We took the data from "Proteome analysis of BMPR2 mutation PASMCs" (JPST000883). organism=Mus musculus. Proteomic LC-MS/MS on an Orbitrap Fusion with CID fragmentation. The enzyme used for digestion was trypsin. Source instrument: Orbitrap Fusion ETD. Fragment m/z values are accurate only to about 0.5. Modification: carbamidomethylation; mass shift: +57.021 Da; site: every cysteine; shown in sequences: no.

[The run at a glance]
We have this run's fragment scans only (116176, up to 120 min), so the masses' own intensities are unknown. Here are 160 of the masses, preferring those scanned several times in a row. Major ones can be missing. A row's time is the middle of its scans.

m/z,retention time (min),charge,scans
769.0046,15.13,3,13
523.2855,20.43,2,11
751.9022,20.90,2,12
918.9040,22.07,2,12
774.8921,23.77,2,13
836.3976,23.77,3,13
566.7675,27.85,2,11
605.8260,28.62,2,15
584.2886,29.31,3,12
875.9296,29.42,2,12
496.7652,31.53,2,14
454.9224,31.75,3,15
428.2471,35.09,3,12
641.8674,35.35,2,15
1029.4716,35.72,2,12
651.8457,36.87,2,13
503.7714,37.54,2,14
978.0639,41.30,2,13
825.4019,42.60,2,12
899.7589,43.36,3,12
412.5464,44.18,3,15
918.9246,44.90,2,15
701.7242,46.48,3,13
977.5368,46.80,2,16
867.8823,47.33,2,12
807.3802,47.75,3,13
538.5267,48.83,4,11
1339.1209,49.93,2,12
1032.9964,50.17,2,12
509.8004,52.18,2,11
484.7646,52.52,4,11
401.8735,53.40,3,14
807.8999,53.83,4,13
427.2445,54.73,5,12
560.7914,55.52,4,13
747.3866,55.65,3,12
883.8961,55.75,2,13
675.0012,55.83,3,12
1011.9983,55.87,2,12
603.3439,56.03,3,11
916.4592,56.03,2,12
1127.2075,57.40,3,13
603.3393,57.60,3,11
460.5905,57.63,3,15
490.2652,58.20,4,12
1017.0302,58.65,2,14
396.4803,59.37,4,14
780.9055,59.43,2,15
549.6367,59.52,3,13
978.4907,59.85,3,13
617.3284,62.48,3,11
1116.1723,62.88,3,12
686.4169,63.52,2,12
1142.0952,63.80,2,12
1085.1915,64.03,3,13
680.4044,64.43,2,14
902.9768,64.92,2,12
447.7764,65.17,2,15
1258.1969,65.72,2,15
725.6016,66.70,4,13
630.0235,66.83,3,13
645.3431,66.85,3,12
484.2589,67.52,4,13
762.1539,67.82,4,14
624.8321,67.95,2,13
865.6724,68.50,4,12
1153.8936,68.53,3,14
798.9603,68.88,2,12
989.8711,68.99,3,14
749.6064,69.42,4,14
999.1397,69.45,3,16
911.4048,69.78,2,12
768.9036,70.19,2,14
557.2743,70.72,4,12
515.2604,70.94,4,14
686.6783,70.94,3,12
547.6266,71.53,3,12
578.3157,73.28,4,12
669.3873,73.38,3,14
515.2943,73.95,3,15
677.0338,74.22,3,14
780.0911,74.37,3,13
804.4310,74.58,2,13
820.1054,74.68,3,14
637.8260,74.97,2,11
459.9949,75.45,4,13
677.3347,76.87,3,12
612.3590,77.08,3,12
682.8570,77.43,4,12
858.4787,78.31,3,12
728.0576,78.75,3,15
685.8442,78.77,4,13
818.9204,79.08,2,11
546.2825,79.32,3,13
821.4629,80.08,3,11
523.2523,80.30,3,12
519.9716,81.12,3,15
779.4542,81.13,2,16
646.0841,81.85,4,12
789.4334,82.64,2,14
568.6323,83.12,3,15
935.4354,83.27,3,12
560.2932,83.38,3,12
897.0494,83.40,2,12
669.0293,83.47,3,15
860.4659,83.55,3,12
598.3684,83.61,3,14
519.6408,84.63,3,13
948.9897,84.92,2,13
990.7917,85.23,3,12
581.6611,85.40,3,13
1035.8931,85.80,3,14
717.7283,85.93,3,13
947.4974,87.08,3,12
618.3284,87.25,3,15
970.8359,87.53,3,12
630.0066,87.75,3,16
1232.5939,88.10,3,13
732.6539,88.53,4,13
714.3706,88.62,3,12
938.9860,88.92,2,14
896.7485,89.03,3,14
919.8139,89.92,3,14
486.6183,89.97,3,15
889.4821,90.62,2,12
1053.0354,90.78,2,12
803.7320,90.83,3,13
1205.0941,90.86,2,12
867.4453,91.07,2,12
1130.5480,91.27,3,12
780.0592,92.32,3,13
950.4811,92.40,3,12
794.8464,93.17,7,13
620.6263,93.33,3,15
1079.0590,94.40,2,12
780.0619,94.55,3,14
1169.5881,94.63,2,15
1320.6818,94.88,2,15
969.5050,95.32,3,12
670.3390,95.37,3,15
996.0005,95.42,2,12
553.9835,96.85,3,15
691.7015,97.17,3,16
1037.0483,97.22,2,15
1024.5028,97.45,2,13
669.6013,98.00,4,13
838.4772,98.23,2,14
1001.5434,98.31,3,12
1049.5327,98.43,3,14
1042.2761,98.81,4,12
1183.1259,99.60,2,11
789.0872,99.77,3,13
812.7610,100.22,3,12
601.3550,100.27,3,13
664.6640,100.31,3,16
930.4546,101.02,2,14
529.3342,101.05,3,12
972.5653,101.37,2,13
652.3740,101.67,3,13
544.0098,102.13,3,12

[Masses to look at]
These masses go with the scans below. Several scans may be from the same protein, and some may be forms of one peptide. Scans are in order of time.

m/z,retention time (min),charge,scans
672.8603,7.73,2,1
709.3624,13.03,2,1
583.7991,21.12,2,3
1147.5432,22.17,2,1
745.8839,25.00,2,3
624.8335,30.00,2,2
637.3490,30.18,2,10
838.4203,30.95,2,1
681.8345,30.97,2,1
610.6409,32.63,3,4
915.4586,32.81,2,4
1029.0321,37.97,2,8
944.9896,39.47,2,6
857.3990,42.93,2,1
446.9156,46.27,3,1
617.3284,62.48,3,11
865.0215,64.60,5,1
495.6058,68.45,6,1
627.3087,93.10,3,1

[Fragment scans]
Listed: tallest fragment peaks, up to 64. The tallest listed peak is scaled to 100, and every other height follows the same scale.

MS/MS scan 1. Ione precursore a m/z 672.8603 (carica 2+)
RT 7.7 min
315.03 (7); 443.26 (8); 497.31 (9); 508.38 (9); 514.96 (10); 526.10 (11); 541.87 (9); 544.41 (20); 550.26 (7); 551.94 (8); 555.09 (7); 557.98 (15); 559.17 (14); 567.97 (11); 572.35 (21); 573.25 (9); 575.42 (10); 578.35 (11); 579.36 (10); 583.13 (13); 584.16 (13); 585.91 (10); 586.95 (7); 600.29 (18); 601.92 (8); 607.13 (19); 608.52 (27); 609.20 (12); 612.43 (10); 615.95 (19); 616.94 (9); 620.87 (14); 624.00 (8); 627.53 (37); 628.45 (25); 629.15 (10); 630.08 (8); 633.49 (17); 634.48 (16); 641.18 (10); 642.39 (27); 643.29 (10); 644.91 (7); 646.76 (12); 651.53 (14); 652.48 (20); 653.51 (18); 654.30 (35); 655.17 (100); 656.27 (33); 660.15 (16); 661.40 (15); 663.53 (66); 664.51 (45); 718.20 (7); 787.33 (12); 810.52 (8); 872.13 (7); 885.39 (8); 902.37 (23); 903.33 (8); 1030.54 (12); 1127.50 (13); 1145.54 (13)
Marked peaks:
- 315.03: b3+
- 443.26: b4+
- 544.41: y5+
- 654.30: b6-H2O+
- 663.53: parent-H2O++
- 787.33: y7+
- 885.39: y8-NH3+
- 902.37: y8+
- 903.33: y8+ M+1
- 1030.54: y9+
- 1127.50: b10+
- 1145.54: y10+
Possible identities:
1. AKDKDNENVIAK | 99%

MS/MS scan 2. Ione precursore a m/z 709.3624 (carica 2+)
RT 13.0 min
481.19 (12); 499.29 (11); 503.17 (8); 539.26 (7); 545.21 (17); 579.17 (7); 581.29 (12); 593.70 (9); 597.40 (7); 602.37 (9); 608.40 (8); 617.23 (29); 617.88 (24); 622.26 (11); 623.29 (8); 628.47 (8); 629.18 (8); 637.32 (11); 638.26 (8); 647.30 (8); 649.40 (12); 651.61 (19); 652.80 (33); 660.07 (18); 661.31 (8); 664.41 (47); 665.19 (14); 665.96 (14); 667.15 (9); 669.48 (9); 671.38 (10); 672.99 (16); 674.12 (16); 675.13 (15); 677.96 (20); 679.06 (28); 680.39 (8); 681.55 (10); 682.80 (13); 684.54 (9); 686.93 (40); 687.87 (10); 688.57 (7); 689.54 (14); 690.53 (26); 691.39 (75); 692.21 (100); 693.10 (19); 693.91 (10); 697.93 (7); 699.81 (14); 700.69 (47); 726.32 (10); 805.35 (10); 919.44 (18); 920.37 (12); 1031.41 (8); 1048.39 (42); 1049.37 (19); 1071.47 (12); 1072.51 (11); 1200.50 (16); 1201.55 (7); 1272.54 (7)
Marked peaks:
- 481.19: b5-H2O+
- 499.29: b5+
- 617.23: y11++
- 652.80: y12++
- 692.21: y6+
- 693.10: y6+ M+1
- 700.69: parent-H2O++
- 726.32: b7+
- 805.35: y7+
- 919.44: y8+
- 920.37: y8+ M+1
- 1031.41: y9-NH3+
- 1048.39: y9+
- 1049.37: y9+ M+1
- 1071.47: b10+
- 1200.50: b11+
- 1201.55: b11+ M+1
Possible identities:
1. LAGKENITEDEAK | 99%

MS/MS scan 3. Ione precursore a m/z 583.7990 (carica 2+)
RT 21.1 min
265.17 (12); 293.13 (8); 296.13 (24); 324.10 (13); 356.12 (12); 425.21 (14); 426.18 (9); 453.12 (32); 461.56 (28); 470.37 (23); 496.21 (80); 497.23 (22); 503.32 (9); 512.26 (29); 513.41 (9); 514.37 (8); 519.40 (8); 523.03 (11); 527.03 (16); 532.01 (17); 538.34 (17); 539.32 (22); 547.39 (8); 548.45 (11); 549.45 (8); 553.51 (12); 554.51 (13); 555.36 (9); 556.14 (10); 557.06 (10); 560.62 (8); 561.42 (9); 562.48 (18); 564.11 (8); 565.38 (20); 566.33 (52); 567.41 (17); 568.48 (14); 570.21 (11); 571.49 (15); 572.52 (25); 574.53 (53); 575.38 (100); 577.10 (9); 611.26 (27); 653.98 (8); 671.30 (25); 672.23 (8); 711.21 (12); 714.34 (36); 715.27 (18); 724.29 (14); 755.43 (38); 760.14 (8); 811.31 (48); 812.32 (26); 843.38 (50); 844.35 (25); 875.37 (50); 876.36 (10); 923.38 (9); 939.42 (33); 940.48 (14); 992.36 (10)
Marked peaks:
- 356.12: b3+
- 425.21: b4-H2O+
- 470.37: y8++
- 496.21: y4+
- 497.23: y4+ M+1
- 538.34: b5-H2O+
- 574.53: parent-H2O++
- 611.26: y5+
- 671.30: b6+
- 672.23: b6+ M+1
- 724.29: y6+
- 811.31: y7+
- 812.32: y7+ M+1
- 939.42: y8+
- 940.48: y8+ M+1
- 992.36: b9+
Possible identities:
1. NLQSLDPSHR | 99%

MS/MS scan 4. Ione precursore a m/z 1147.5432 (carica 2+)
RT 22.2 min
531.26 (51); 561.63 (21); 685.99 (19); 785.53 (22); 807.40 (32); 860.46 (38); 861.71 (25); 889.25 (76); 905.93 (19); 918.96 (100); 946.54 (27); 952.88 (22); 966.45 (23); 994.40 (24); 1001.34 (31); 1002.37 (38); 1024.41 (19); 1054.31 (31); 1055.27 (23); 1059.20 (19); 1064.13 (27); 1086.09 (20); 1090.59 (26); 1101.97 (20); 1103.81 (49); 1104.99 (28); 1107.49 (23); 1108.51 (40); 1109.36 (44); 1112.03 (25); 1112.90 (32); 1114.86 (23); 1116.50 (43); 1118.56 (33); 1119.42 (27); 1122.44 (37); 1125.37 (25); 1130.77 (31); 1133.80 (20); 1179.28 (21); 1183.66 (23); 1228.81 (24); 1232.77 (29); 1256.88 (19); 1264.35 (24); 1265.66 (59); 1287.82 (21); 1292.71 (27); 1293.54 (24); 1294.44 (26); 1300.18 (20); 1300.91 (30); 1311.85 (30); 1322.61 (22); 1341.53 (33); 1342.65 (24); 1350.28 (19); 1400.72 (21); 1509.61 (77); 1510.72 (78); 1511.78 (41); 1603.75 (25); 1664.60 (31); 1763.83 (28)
Marked peaks:
- 531.26: y5+
- 889.25: y18++
- 946.54: y19++
- 966.45: b20++
- 1001.34: y9+
- 1054.31: y21++
- 1112.03: y22++
- 1116.50: y10+
- 1341.53: y13+
- 1342.65: y13+ M+1
- 1509.61: y15+
- 1510.72: y15+ M+1
- 1664.60: b17+
- 1763.83: b18+
Possible identities:
1. ADTDDAPVPAPAGDQKDVPASEK | 99%

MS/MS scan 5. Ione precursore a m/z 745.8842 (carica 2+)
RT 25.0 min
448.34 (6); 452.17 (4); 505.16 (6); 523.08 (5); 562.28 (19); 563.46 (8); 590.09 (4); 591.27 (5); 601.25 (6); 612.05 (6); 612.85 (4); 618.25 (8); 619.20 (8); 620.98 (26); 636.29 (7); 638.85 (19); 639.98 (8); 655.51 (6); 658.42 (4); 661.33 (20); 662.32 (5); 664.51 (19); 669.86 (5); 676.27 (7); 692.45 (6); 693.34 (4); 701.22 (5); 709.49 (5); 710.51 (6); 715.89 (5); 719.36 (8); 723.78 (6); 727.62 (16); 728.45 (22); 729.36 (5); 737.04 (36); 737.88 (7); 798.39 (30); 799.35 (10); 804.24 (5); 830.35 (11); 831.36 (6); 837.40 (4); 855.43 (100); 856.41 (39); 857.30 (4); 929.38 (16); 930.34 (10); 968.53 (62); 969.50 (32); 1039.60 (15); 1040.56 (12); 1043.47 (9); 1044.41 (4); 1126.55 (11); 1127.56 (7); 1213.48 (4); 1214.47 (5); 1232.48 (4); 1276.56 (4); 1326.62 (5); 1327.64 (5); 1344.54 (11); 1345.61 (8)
Marked peaks:
- 448.34: y4+
- 452.17: b4+
- 505.16: b5-H2O+
- 523.08: b5+
- 562.28: y5+
- 563.46: y5+ M+1
- 618.25: b6-H2O+
- 619.20: b6-NH3+
- 620.98: y12++
- 636.29: b6+
- 661.33: y6+
- 662.32: y6+ M+1
- 664.51: y13++
- 676.27: b7-NH3+
- 737.04: parent-H2O++
- 798.39: y7+
- 799.35: y7+ M+1
- 830.35: b8+
- 831.36: b8+ M+1
- 837.40: y8-H2O+
- 855.43: y8+
- 856.41: y8+ M+1
- 929.38: b9+
- 930.34: b9+ M+1
- 968.53: y9+
- 969.50: y9+ M+1
- 1039.60: y10+
- 1040.56: y10+ M+1
- 1043.47: b10+
- 1044.41: b10+ M+1
- 1126.55: y11+
- 1127.56: y11+ M+1
- 1213.48: b12-H2O+
- 1214.47: b12-NH3+
- 1326.62: b13-H2O+
- 1344.54: b13+
- 1345.61: b13+ M+1
Possible identities:
1. YSNSALGHVNSTIK | 99%

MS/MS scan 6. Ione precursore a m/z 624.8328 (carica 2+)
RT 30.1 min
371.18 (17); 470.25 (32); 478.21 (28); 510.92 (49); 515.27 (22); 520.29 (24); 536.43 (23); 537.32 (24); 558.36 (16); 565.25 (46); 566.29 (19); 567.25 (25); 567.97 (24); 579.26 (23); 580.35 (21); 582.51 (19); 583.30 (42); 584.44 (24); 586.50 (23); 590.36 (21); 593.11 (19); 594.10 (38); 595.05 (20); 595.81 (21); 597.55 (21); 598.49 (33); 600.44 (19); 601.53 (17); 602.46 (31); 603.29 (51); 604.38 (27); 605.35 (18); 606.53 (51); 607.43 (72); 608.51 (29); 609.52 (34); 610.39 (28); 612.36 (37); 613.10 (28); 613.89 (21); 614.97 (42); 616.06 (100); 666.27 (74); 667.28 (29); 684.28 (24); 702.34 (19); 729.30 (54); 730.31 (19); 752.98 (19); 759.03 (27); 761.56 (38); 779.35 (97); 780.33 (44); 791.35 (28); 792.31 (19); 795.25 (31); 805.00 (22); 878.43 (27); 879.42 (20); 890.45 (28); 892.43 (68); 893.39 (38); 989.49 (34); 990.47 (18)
Marked peaks:
- 520.29: b4+
- 729.30: y7+
- 730.31: y7+ M+1
- 890.45: b8+
- 892.43: y8+
- 893.39: y8+ M+1
Possible identities:
1. EQVYLGLSPSR | 65%

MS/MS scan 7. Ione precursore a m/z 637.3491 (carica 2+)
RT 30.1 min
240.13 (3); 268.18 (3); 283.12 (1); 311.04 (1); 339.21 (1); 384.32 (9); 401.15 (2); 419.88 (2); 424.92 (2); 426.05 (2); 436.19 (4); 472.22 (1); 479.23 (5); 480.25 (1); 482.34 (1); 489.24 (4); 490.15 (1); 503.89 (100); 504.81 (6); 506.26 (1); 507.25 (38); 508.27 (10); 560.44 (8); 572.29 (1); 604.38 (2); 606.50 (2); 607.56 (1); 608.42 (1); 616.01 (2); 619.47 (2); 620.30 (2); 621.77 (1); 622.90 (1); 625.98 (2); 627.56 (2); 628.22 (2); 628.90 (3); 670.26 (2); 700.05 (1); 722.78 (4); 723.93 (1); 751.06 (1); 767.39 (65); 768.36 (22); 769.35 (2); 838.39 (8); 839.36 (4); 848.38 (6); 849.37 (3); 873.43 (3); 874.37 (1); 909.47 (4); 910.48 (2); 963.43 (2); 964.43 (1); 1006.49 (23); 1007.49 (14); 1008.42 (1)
Marked peaks:
- 240.13: a3+
- 268.18: b3+
- 384.32: y7++
- 401.15: y3+
- 419.88: y8++
- 436.19: b5+
- 479.23: a6+
- 489.24: b6-H2O+
- 490.15: b6-H2O+ M+1
- 503.89: y10++
- 507.25: b6+
- 508.27: b6+ M+1
- 560.44: y11++
- 628.22: parent-H2O++
- 670.26: y6+
- 767.39: y7+
- 768.36: y7+ M+1
- 838.39: y8+
- 839.36: y8+ M+1
- 873.43: b10+
- 874.37: b10+ M+1
- 909.47: y9+
- 910.48: y9+ M+1
- 1006.49: y10+
- 1007.49: y10+ M+1
Possible identities:
1. GPLPAAPPTAPER | 99%

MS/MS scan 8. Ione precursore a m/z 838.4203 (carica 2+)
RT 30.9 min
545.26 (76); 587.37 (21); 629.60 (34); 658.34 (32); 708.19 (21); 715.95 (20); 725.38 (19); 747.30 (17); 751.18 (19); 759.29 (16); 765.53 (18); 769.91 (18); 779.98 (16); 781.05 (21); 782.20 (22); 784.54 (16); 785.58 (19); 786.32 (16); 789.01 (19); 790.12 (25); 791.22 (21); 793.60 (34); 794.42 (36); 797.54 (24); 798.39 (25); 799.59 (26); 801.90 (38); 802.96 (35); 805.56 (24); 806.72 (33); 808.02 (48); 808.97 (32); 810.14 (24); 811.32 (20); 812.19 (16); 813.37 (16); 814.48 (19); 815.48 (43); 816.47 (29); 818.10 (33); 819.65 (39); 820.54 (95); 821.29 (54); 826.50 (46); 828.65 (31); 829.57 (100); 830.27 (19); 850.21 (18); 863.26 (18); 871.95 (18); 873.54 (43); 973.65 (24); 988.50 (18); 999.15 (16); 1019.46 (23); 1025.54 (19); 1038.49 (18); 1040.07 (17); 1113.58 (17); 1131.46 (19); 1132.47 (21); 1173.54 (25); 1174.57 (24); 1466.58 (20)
Marked peaks:
- 545.26: y5+
- 587.37: y11++
- 658.34: y6+
- 786.32: y7+ or b7-NH3+
- 829.57: parent-H2O++
- 873.54: y8+
- 988.50: y9+
- 1113.58: b10-H2O+
- 1131.46: b10+
- 1173.54: y11+
Possible identities:
1. EMLEGQDSKLPSSVR | 99%

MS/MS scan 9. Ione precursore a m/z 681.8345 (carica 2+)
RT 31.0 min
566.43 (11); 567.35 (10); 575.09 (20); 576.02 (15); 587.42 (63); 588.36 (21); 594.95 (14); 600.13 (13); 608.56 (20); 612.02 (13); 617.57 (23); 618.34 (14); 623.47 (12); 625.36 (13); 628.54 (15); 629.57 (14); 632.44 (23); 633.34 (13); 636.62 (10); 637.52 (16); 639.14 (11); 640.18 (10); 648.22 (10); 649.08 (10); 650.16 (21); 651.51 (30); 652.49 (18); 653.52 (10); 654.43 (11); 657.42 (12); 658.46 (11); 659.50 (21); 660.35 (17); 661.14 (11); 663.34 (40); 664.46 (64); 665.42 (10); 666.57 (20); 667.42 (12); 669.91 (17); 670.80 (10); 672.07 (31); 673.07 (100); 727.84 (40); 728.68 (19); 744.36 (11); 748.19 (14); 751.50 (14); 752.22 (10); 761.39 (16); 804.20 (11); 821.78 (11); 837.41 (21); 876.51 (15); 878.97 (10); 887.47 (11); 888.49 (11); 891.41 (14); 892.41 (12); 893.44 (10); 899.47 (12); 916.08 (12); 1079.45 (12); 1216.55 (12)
Marked peaks:
- 673.07: parent-H2O++
- 761.39: y5+
- 876.51: y6+
- 1079.45: b8+
- 1216.55: b9+
Possible identities:
1. VNCLDKYWHK | 99%

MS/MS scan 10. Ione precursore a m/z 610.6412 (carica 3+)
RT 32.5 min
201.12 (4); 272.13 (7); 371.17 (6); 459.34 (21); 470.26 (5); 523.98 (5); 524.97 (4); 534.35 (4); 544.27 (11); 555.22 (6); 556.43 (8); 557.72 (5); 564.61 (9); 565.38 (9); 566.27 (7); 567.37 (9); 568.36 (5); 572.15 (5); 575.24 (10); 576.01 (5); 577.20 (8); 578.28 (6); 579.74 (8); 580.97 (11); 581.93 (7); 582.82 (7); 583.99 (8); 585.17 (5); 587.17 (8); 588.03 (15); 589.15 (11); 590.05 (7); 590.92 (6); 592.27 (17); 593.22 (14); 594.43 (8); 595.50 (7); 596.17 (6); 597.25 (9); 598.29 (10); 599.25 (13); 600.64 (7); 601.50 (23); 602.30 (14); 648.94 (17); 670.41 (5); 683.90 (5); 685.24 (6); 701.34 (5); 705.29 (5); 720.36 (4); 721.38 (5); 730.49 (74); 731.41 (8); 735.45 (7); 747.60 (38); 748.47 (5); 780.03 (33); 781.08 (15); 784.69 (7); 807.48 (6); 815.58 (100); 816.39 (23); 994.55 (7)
Marked peaks:
- 201.12: b2+
- 272.13: b3+
- 371.17: b4+
- 470.26: y4+
- 534.35: b5+
- 544.27: y14+++
- 567.37: y10++
- 580.97: b10++
- 648.94: y11++
- 670.41: y6+
- 730.49: y12++
- 780.03: y13++
- 807.48: y7+
- 815.58: y14++
Possible identities:
1. SIAVYYDNPHTVPPEK | 99%

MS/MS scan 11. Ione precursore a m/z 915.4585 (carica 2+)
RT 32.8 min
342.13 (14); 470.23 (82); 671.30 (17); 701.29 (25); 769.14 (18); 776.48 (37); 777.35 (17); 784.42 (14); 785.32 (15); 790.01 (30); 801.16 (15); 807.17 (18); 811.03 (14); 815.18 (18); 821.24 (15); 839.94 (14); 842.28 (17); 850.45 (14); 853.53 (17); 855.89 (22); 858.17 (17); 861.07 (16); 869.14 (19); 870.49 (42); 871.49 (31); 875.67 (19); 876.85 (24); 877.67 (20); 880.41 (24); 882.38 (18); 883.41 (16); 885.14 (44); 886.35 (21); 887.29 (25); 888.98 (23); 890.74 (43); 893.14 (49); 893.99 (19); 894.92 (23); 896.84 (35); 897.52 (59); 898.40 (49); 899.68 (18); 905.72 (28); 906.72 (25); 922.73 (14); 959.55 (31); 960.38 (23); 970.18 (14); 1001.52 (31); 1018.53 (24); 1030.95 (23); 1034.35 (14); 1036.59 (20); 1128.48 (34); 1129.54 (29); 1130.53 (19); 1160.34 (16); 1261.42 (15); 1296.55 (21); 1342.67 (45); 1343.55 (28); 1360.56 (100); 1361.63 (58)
Marked peaks:
- 470.23: y4+
- 784.42: a7+
- 1018.53: y9+
- 1160.34: b10+
- 1261.42: b11+
- 1296.55: y11+
- 1342.67: b12-H2O+
- 1343.55: b12-H2O+ M+1
- 1360.56: b12+
- 1361.63: b12+ M+1
Possible identities:
1. SIAVYYDNPHTVPPEK | 99%

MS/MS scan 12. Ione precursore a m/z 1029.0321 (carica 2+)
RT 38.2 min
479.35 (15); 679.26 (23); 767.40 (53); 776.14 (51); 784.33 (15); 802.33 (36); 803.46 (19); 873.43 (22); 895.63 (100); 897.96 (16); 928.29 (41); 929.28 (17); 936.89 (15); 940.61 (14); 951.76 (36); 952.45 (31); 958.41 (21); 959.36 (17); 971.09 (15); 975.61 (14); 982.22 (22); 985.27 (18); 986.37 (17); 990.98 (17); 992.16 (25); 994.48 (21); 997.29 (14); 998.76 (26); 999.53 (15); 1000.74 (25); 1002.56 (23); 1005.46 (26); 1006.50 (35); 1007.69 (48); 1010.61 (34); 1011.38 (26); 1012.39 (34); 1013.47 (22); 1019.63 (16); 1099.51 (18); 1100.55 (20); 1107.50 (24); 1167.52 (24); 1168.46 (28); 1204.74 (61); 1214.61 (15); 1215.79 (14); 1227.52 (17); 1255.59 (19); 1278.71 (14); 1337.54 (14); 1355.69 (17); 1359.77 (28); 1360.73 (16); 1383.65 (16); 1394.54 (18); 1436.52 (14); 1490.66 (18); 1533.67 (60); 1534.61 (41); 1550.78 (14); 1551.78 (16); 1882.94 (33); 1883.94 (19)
Against scan 7, the neutral mass is about 783.37 Da heavier. Shared peaks include scan 7's b10+. Moved by the same mass, divided by the ion's charge: scan 7's y7+ to 1550.78 (y13+ here), y7++ to 776.14 (y13++ here), y10++ to 895.63 (y16++ here), y11++ to 951.76 (y17++ here).
Marked peaks:
- 479.35: a6+
- 776.14: y13++
- 802.33: y6+ or b9+
- 873.43: b10+
- 895.63: y16++
- 951.76: y17++
- 958.41: y7+
- 1000.74: y18++
- 1099.51: b12+
- 1167.52: y9-NH3+
- 1255.59: y10+ or b13+
- 1355.69: a14+
- 1383.65: b14+
- 1550.78: y13+
- 1551.78: y13+ M+1
- 1882.94: b18+
- 1883.94: b18+ M+1
Possible identities:
1. GPLPAAPPTAPERQPSWER | 99%

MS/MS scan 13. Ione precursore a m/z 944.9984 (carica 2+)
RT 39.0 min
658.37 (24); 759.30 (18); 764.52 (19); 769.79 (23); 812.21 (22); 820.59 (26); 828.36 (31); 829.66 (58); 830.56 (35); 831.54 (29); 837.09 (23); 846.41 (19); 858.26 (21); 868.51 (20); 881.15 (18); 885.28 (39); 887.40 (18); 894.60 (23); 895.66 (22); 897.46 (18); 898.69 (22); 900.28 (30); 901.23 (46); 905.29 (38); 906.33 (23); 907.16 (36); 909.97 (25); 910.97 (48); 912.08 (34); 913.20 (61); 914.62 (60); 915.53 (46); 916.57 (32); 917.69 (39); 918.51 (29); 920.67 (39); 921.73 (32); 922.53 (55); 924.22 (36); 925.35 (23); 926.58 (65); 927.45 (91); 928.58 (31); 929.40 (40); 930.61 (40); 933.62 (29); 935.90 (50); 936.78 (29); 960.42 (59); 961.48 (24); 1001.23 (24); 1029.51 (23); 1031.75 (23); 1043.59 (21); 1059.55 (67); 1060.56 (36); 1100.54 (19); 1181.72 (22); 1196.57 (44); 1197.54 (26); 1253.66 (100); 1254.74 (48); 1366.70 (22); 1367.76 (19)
Relative to scan 5, the neutral mass is about 398.23 Da heavier. Shared peaks include that scan's b9+ and b10+. Shifted by that mass: that scan's y4+ to 846.41 (y7+ here), y5+ to 960.42 (y8+ here), y6+ to 1059.55 (y9+ here), y7+ to 1196.57 (y10+ here), y8+ to 1253.66 (y11+ here).
Marked peaks:
- 658.37: y5+
- 759.30: y6+
- 846.41: y7+
- 929.40: b9+
- 935.90: parent-H2O++
- 960.42: y8+
- 961.48: y8+ M+1
- 1043.59: b10+
- 1059.55: y9+
- 1060.56: y9+ M+1
- 1196.57: y10+
- 1197.54: y10+ M+1
- 1253.66: y11+
- 1254.74: y11+ M+1
- 1366.70: y12+
- 1367.76: y12+ M+1
Possible identities:
1. YSNSALGHVNSTIKELR | 99%

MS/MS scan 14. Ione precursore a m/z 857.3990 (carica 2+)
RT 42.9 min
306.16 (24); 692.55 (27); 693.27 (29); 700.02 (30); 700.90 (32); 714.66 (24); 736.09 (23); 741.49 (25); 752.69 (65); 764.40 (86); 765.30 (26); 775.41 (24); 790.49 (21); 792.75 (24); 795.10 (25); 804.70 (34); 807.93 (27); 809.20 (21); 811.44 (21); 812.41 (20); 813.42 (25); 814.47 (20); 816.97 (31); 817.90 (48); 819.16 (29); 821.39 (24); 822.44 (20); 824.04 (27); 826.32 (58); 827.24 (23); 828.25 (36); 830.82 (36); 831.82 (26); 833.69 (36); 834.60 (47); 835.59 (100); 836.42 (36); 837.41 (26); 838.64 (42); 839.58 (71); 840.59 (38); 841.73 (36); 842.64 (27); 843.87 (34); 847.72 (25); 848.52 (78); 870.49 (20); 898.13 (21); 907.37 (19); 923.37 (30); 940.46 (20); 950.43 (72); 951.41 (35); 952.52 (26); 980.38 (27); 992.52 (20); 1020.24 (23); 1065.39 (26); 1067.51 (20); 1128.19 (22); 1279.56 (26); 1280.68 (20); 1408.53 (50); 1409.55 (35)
Marked peaks:
- 306.16: y2+
- 764.40: b6+
- 765.30: b6+ M+1
- 807.93: y12++
- 848.52: parent-H2O++
- 950.43: y7+
- 951.41: y7+ M+1
- 1065.39: y8+
- 1279.56: b10+
- 1280.68: b10+ M+1
- 1408.53: b11+
- 1409.55: b11+ M+1
Possible identities:
1. VTERYDVTWEEMR | 99%

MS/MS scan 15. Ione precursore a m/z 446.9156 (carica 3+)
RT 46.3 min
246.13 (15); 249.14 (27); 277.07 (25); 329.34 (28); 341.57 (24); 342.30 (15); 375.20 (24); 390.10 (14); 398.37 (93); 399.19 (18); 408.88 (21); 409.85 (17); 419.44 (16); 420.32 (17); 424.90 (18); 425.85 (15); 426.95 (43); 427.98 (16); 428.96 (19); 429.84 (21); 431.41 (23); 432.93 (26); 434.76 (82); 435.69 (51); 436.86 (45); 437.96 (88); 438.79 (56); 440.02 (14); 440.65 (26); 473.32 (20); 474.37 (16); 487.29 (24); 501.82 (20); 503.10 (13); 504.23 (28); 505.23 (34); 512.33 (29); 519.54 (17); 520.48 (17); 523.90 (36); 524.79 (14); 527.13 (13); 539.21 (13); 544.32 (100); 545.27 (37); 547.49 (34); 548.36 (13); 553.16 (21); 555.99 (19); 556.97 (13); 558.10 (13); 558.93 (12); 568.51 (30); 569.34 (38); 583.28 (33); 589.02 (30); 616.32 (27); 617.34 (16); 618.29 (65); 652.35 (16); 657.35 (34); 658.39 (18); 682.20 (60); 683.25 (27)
Marked peaks:
- 246.13: y2+
- 329.34: y6++
- 398.37: b8++
- 426.95: b9++
- 487.29: y4+
- 512.33: b5+
- 544.32: y5+
- 545.27: y5+ M+1
- 547.49: b11++
- 583.28: b6+ or b12++
- 657.35: y6+
- 658.39: y6+ M+1
- 682.20: b7+
- 683.25: b7+ M+1
Possible identities:
1. HSVGMAVLGQIAR | 99%

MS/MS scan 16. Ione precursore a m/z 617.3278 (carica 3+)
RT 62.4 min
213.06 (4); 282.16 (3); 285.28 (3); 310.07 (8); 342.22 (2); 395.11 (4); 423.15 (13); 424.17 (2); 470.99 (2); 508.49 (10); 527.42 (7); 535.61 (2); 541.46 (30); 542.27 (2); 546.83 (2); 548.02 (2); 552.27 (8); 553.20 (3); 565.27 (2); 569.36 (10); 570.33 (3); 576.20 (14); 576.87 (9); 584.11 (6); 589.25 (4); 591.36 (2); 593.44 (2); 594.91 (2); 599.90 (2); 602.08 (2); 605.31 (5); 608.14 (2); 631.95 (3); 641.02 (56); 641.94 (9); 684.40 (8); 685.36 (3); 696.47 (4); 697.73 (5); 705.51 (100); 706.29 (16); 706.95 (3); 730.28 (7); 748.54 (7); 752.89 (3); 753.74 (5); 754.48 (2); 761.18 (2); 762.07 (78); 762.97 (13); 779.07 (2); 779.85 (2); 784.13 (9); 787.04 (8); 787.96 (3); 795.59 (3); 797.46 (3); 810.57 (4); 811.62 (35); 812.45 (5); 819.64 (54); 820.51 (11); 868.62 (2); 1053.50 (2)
Marked peaks:
- 527.42: b9++
- 541.46: y13+++
- 552.27: b5-H2O+ or y4-NH3+
- 569.36: y4+
- 576.87: y9++
- 641.02: y10++
- 684.40: y5+
- 685.36: y5+ M+1
- 797.46: y6+
- 811.62: y13++
- 1053.50: b9+
Possible identities:
1. IDQVNQLLELDHQ[Deamidated]KR | 75%
2. IDQVNQ[Deamidated]LLELDHQKR | 5%
The site of the modification is ambiguous.

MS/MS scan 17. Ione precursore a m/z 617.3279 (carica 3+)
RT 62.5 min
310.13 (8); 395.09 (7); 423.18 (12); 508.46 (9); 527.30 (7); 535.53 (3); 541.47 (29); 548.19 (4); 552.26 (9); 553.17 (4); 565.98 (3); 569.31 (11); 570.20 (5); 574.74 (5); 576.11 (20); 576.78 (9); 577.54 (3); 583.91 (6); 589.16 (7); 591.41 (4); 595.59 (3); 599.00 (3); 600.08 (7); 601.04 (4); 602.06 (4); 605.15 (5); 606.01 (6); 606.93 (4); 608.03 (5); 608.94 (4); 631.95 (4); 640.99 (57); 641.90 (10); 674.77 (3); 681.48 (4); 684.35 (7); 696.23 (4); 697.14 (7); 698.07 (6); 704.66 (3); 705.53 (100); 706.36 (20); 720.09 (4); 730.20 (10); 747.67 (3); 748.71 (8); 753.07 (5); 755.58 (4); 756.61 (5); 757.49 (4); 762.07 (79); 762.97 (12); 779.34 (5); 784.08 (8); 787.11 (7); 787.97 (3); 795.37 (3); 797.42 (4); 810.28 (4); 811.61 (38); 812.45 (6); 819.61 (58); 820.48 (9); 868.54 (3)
Marked peaks:
- 541.47: y13+++
- 552.26: b5-H2O+
- 553.17: b5-H2O+ M+1
- 576.78: y9++
- 640.99: y10++
- 811.61: y13++
Possible identities:
1. IDQVNQ[Deamidated]LLELDHQKR | 25%
2. IDQVNQLLELDHQ[Deamidated]KR | 25%
The site of the modification is ambiguous.

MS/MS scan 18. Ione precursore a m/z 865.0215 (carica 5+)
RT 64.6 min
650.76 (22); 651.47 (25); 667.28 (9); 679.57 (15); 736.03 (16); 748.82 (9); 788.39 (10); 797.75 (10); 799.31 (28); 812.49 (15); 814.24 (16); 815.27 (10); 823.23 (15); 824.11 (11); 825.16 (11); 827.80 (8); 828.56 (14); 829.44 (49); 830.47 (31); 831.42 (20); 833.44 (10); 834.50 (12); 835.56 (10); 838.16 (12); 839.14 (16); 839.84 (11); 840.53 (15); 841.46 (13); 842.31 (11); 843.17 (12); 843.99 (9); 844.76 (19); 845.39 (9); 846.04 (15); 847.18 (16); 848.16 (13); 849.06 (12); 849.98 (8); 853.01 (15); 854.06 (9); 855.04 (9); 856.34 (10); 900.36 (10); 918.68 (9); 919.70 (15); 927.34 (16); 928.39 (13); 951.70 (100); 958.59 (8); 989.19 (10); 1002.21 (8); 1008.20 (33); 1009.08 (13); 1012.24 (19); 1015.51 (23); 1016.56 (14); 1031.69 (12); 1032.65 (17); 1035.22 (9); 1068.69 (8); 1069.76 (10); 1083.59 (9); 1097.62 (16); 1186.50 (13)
Marked peaks:
- 667.28: b6+
- 814.24: b7+
- 815.27: b7+ M+1
- 829.44: y8+
- 830.47: y8+ M+1
- 927.34: b8+
- 958.59: y9+
- 1008.20: y28+++
- 1015.51: y10+
- 1016.56: y10+ M+1
Possible identities:
1. [Acetyl]-SHNSQAFLSTNAGLPPSYETIKEEYGVTELGEPSNSAVVR | 90%

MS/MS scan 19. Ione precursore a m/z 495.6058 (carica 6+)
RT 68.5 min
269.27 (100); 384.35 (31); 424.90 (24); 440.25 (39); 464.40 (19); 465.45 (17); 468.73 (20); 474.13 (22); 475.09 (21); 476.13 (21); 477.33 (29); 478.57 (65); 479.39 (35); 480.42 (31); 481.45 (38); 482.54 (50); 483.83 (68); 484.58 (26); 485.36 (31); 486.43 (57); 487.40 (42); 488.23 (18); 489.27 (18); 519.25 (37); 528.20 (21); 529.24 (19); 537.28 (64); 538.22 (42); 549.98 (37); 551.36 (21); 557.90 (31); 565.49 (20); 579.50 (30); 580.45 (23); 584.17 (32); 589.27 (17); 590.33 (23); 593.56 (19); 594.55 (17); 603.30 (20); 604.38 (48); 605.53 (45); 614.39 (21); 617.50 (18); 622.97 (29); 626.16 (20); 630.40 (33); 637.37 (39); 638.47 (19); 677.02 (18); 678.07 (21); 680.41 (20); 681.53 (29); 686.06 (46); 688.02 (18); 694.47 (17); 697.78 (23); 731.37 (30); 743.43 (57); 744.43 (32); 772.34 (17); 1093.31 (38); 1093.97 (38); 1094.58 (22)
Marked peaks:
- 269.27: a3+ or y5++
- 384.35: b9++
- 440.25: y4+
- 482.54: b11++
- 519.25: y5-H2O+
- 537.28: y5+
- 579.50: b13++
- 677.02: b16-H2O++
- 686.06: b16++
- 694.47: y13++
Possible identities:
1. KPAAGLSAAPVPPAAAPLLDFSSDSVPPAPR picked at isotope +1 | 90%

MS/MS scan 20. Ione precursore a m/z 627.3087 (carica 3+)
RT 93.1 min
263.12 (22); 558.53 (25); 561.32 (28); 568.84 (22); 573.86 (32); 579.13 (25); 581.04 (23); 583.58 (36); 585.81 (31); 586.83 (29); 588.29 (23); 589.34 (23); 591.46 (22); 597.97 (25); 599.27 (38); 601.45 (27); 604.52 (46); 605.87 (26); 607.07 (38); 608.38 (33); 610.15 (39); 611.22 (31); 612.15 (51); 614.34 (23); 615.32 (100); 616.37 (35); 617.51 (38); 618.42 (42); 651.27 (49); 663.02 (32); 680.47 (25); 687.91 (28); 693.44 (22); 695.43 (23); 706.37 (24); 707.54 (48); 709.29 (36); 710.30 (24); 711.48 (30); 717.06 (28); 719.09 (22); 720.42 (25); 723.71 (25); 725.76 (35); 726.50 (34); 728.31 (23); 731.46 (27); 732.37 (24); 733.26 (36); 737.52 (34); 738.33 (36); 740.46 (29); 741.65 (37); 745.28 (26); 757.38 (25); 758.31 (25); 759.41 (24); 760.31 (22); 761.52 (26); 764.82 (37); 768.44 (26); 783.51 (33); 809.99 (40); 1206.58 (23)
Marked peaks:
- 263.12: y2+
- 615.32: b11++
- 617.51: b6+
- 651.27: y5+
- 733.26: y12++
- 761.52: y13++
- 764.82: y6+
Possible identities:
1. LMNGNSWIEALMEKPF | 90%

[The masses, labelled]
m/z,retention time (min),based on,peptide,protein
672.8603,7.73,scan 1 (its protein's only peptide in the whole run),AKDKDNENVIAK,Tmf1 (rests on one peptide)
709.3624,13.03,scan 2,LAGKENITEDEAK,Brox
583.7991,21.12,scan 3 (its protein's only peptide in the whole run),NLQSLDPSHR,Cck (rests on one peptide)
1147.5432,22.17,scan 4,ADTDDAPVPAPAGDQKDVPASEK,Nucb1
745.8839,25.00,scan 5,YSNSALGHVNSTIK,Rtn4
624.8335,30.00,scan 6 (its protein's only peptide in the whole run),EQVYLGLSPSR (uncertain),"Lama3, if the peptide is right (rests on one peptide)"
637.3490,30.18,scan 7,GPLPAAPPTAPER,Rtn4
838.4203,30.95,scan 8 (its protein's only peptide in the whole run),EMLEGQDSKLPSSVR,Wdr37 (rests on one peptide)
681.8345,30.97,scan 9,VNCLDKYWHK,Lasp1 (or a close relative)
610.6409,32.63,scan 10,SIAVYYDNPHTVPPEK,Tex264
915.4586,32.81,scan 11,SIAVYYDNPHTVPPEK,Tex264
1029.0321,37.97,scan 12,GPLPAAPPTAPERQPSWER,Rtn4
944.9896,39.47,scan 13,YSNSALGHVNSTIKELR,Rtn4
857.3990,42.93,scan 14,VTERYDVTWEEMR,Emc2
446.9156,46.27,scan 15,HSVGMAVLGQIAR,Ptrh1
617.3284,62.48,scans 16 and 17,IDQVNQLLELDHQ[Deamidated]KR (uncertain),"Cops2, if the peptide is right"
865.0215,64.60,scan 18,[Acetyl]-SHNSQAFLSTNAGLPPSYETIKEEYGVTELGEPSNSAVVR,Ifitm2
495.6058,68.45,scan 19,KPAAGLSAAPVPPAAAPLLDFSSDSVPPAPR picked at isotope +1,Rtn4
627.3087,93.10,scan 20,LMNGNSWIEALMEKPF,Vps33a

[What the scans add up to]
- Scans 5, 7, 12, 13 and 19: 5 peptides of Reticulon-4 (Rtn4, Q99P72). These scans cover residues 59-108 and 1061-1077 of its 1162 residues.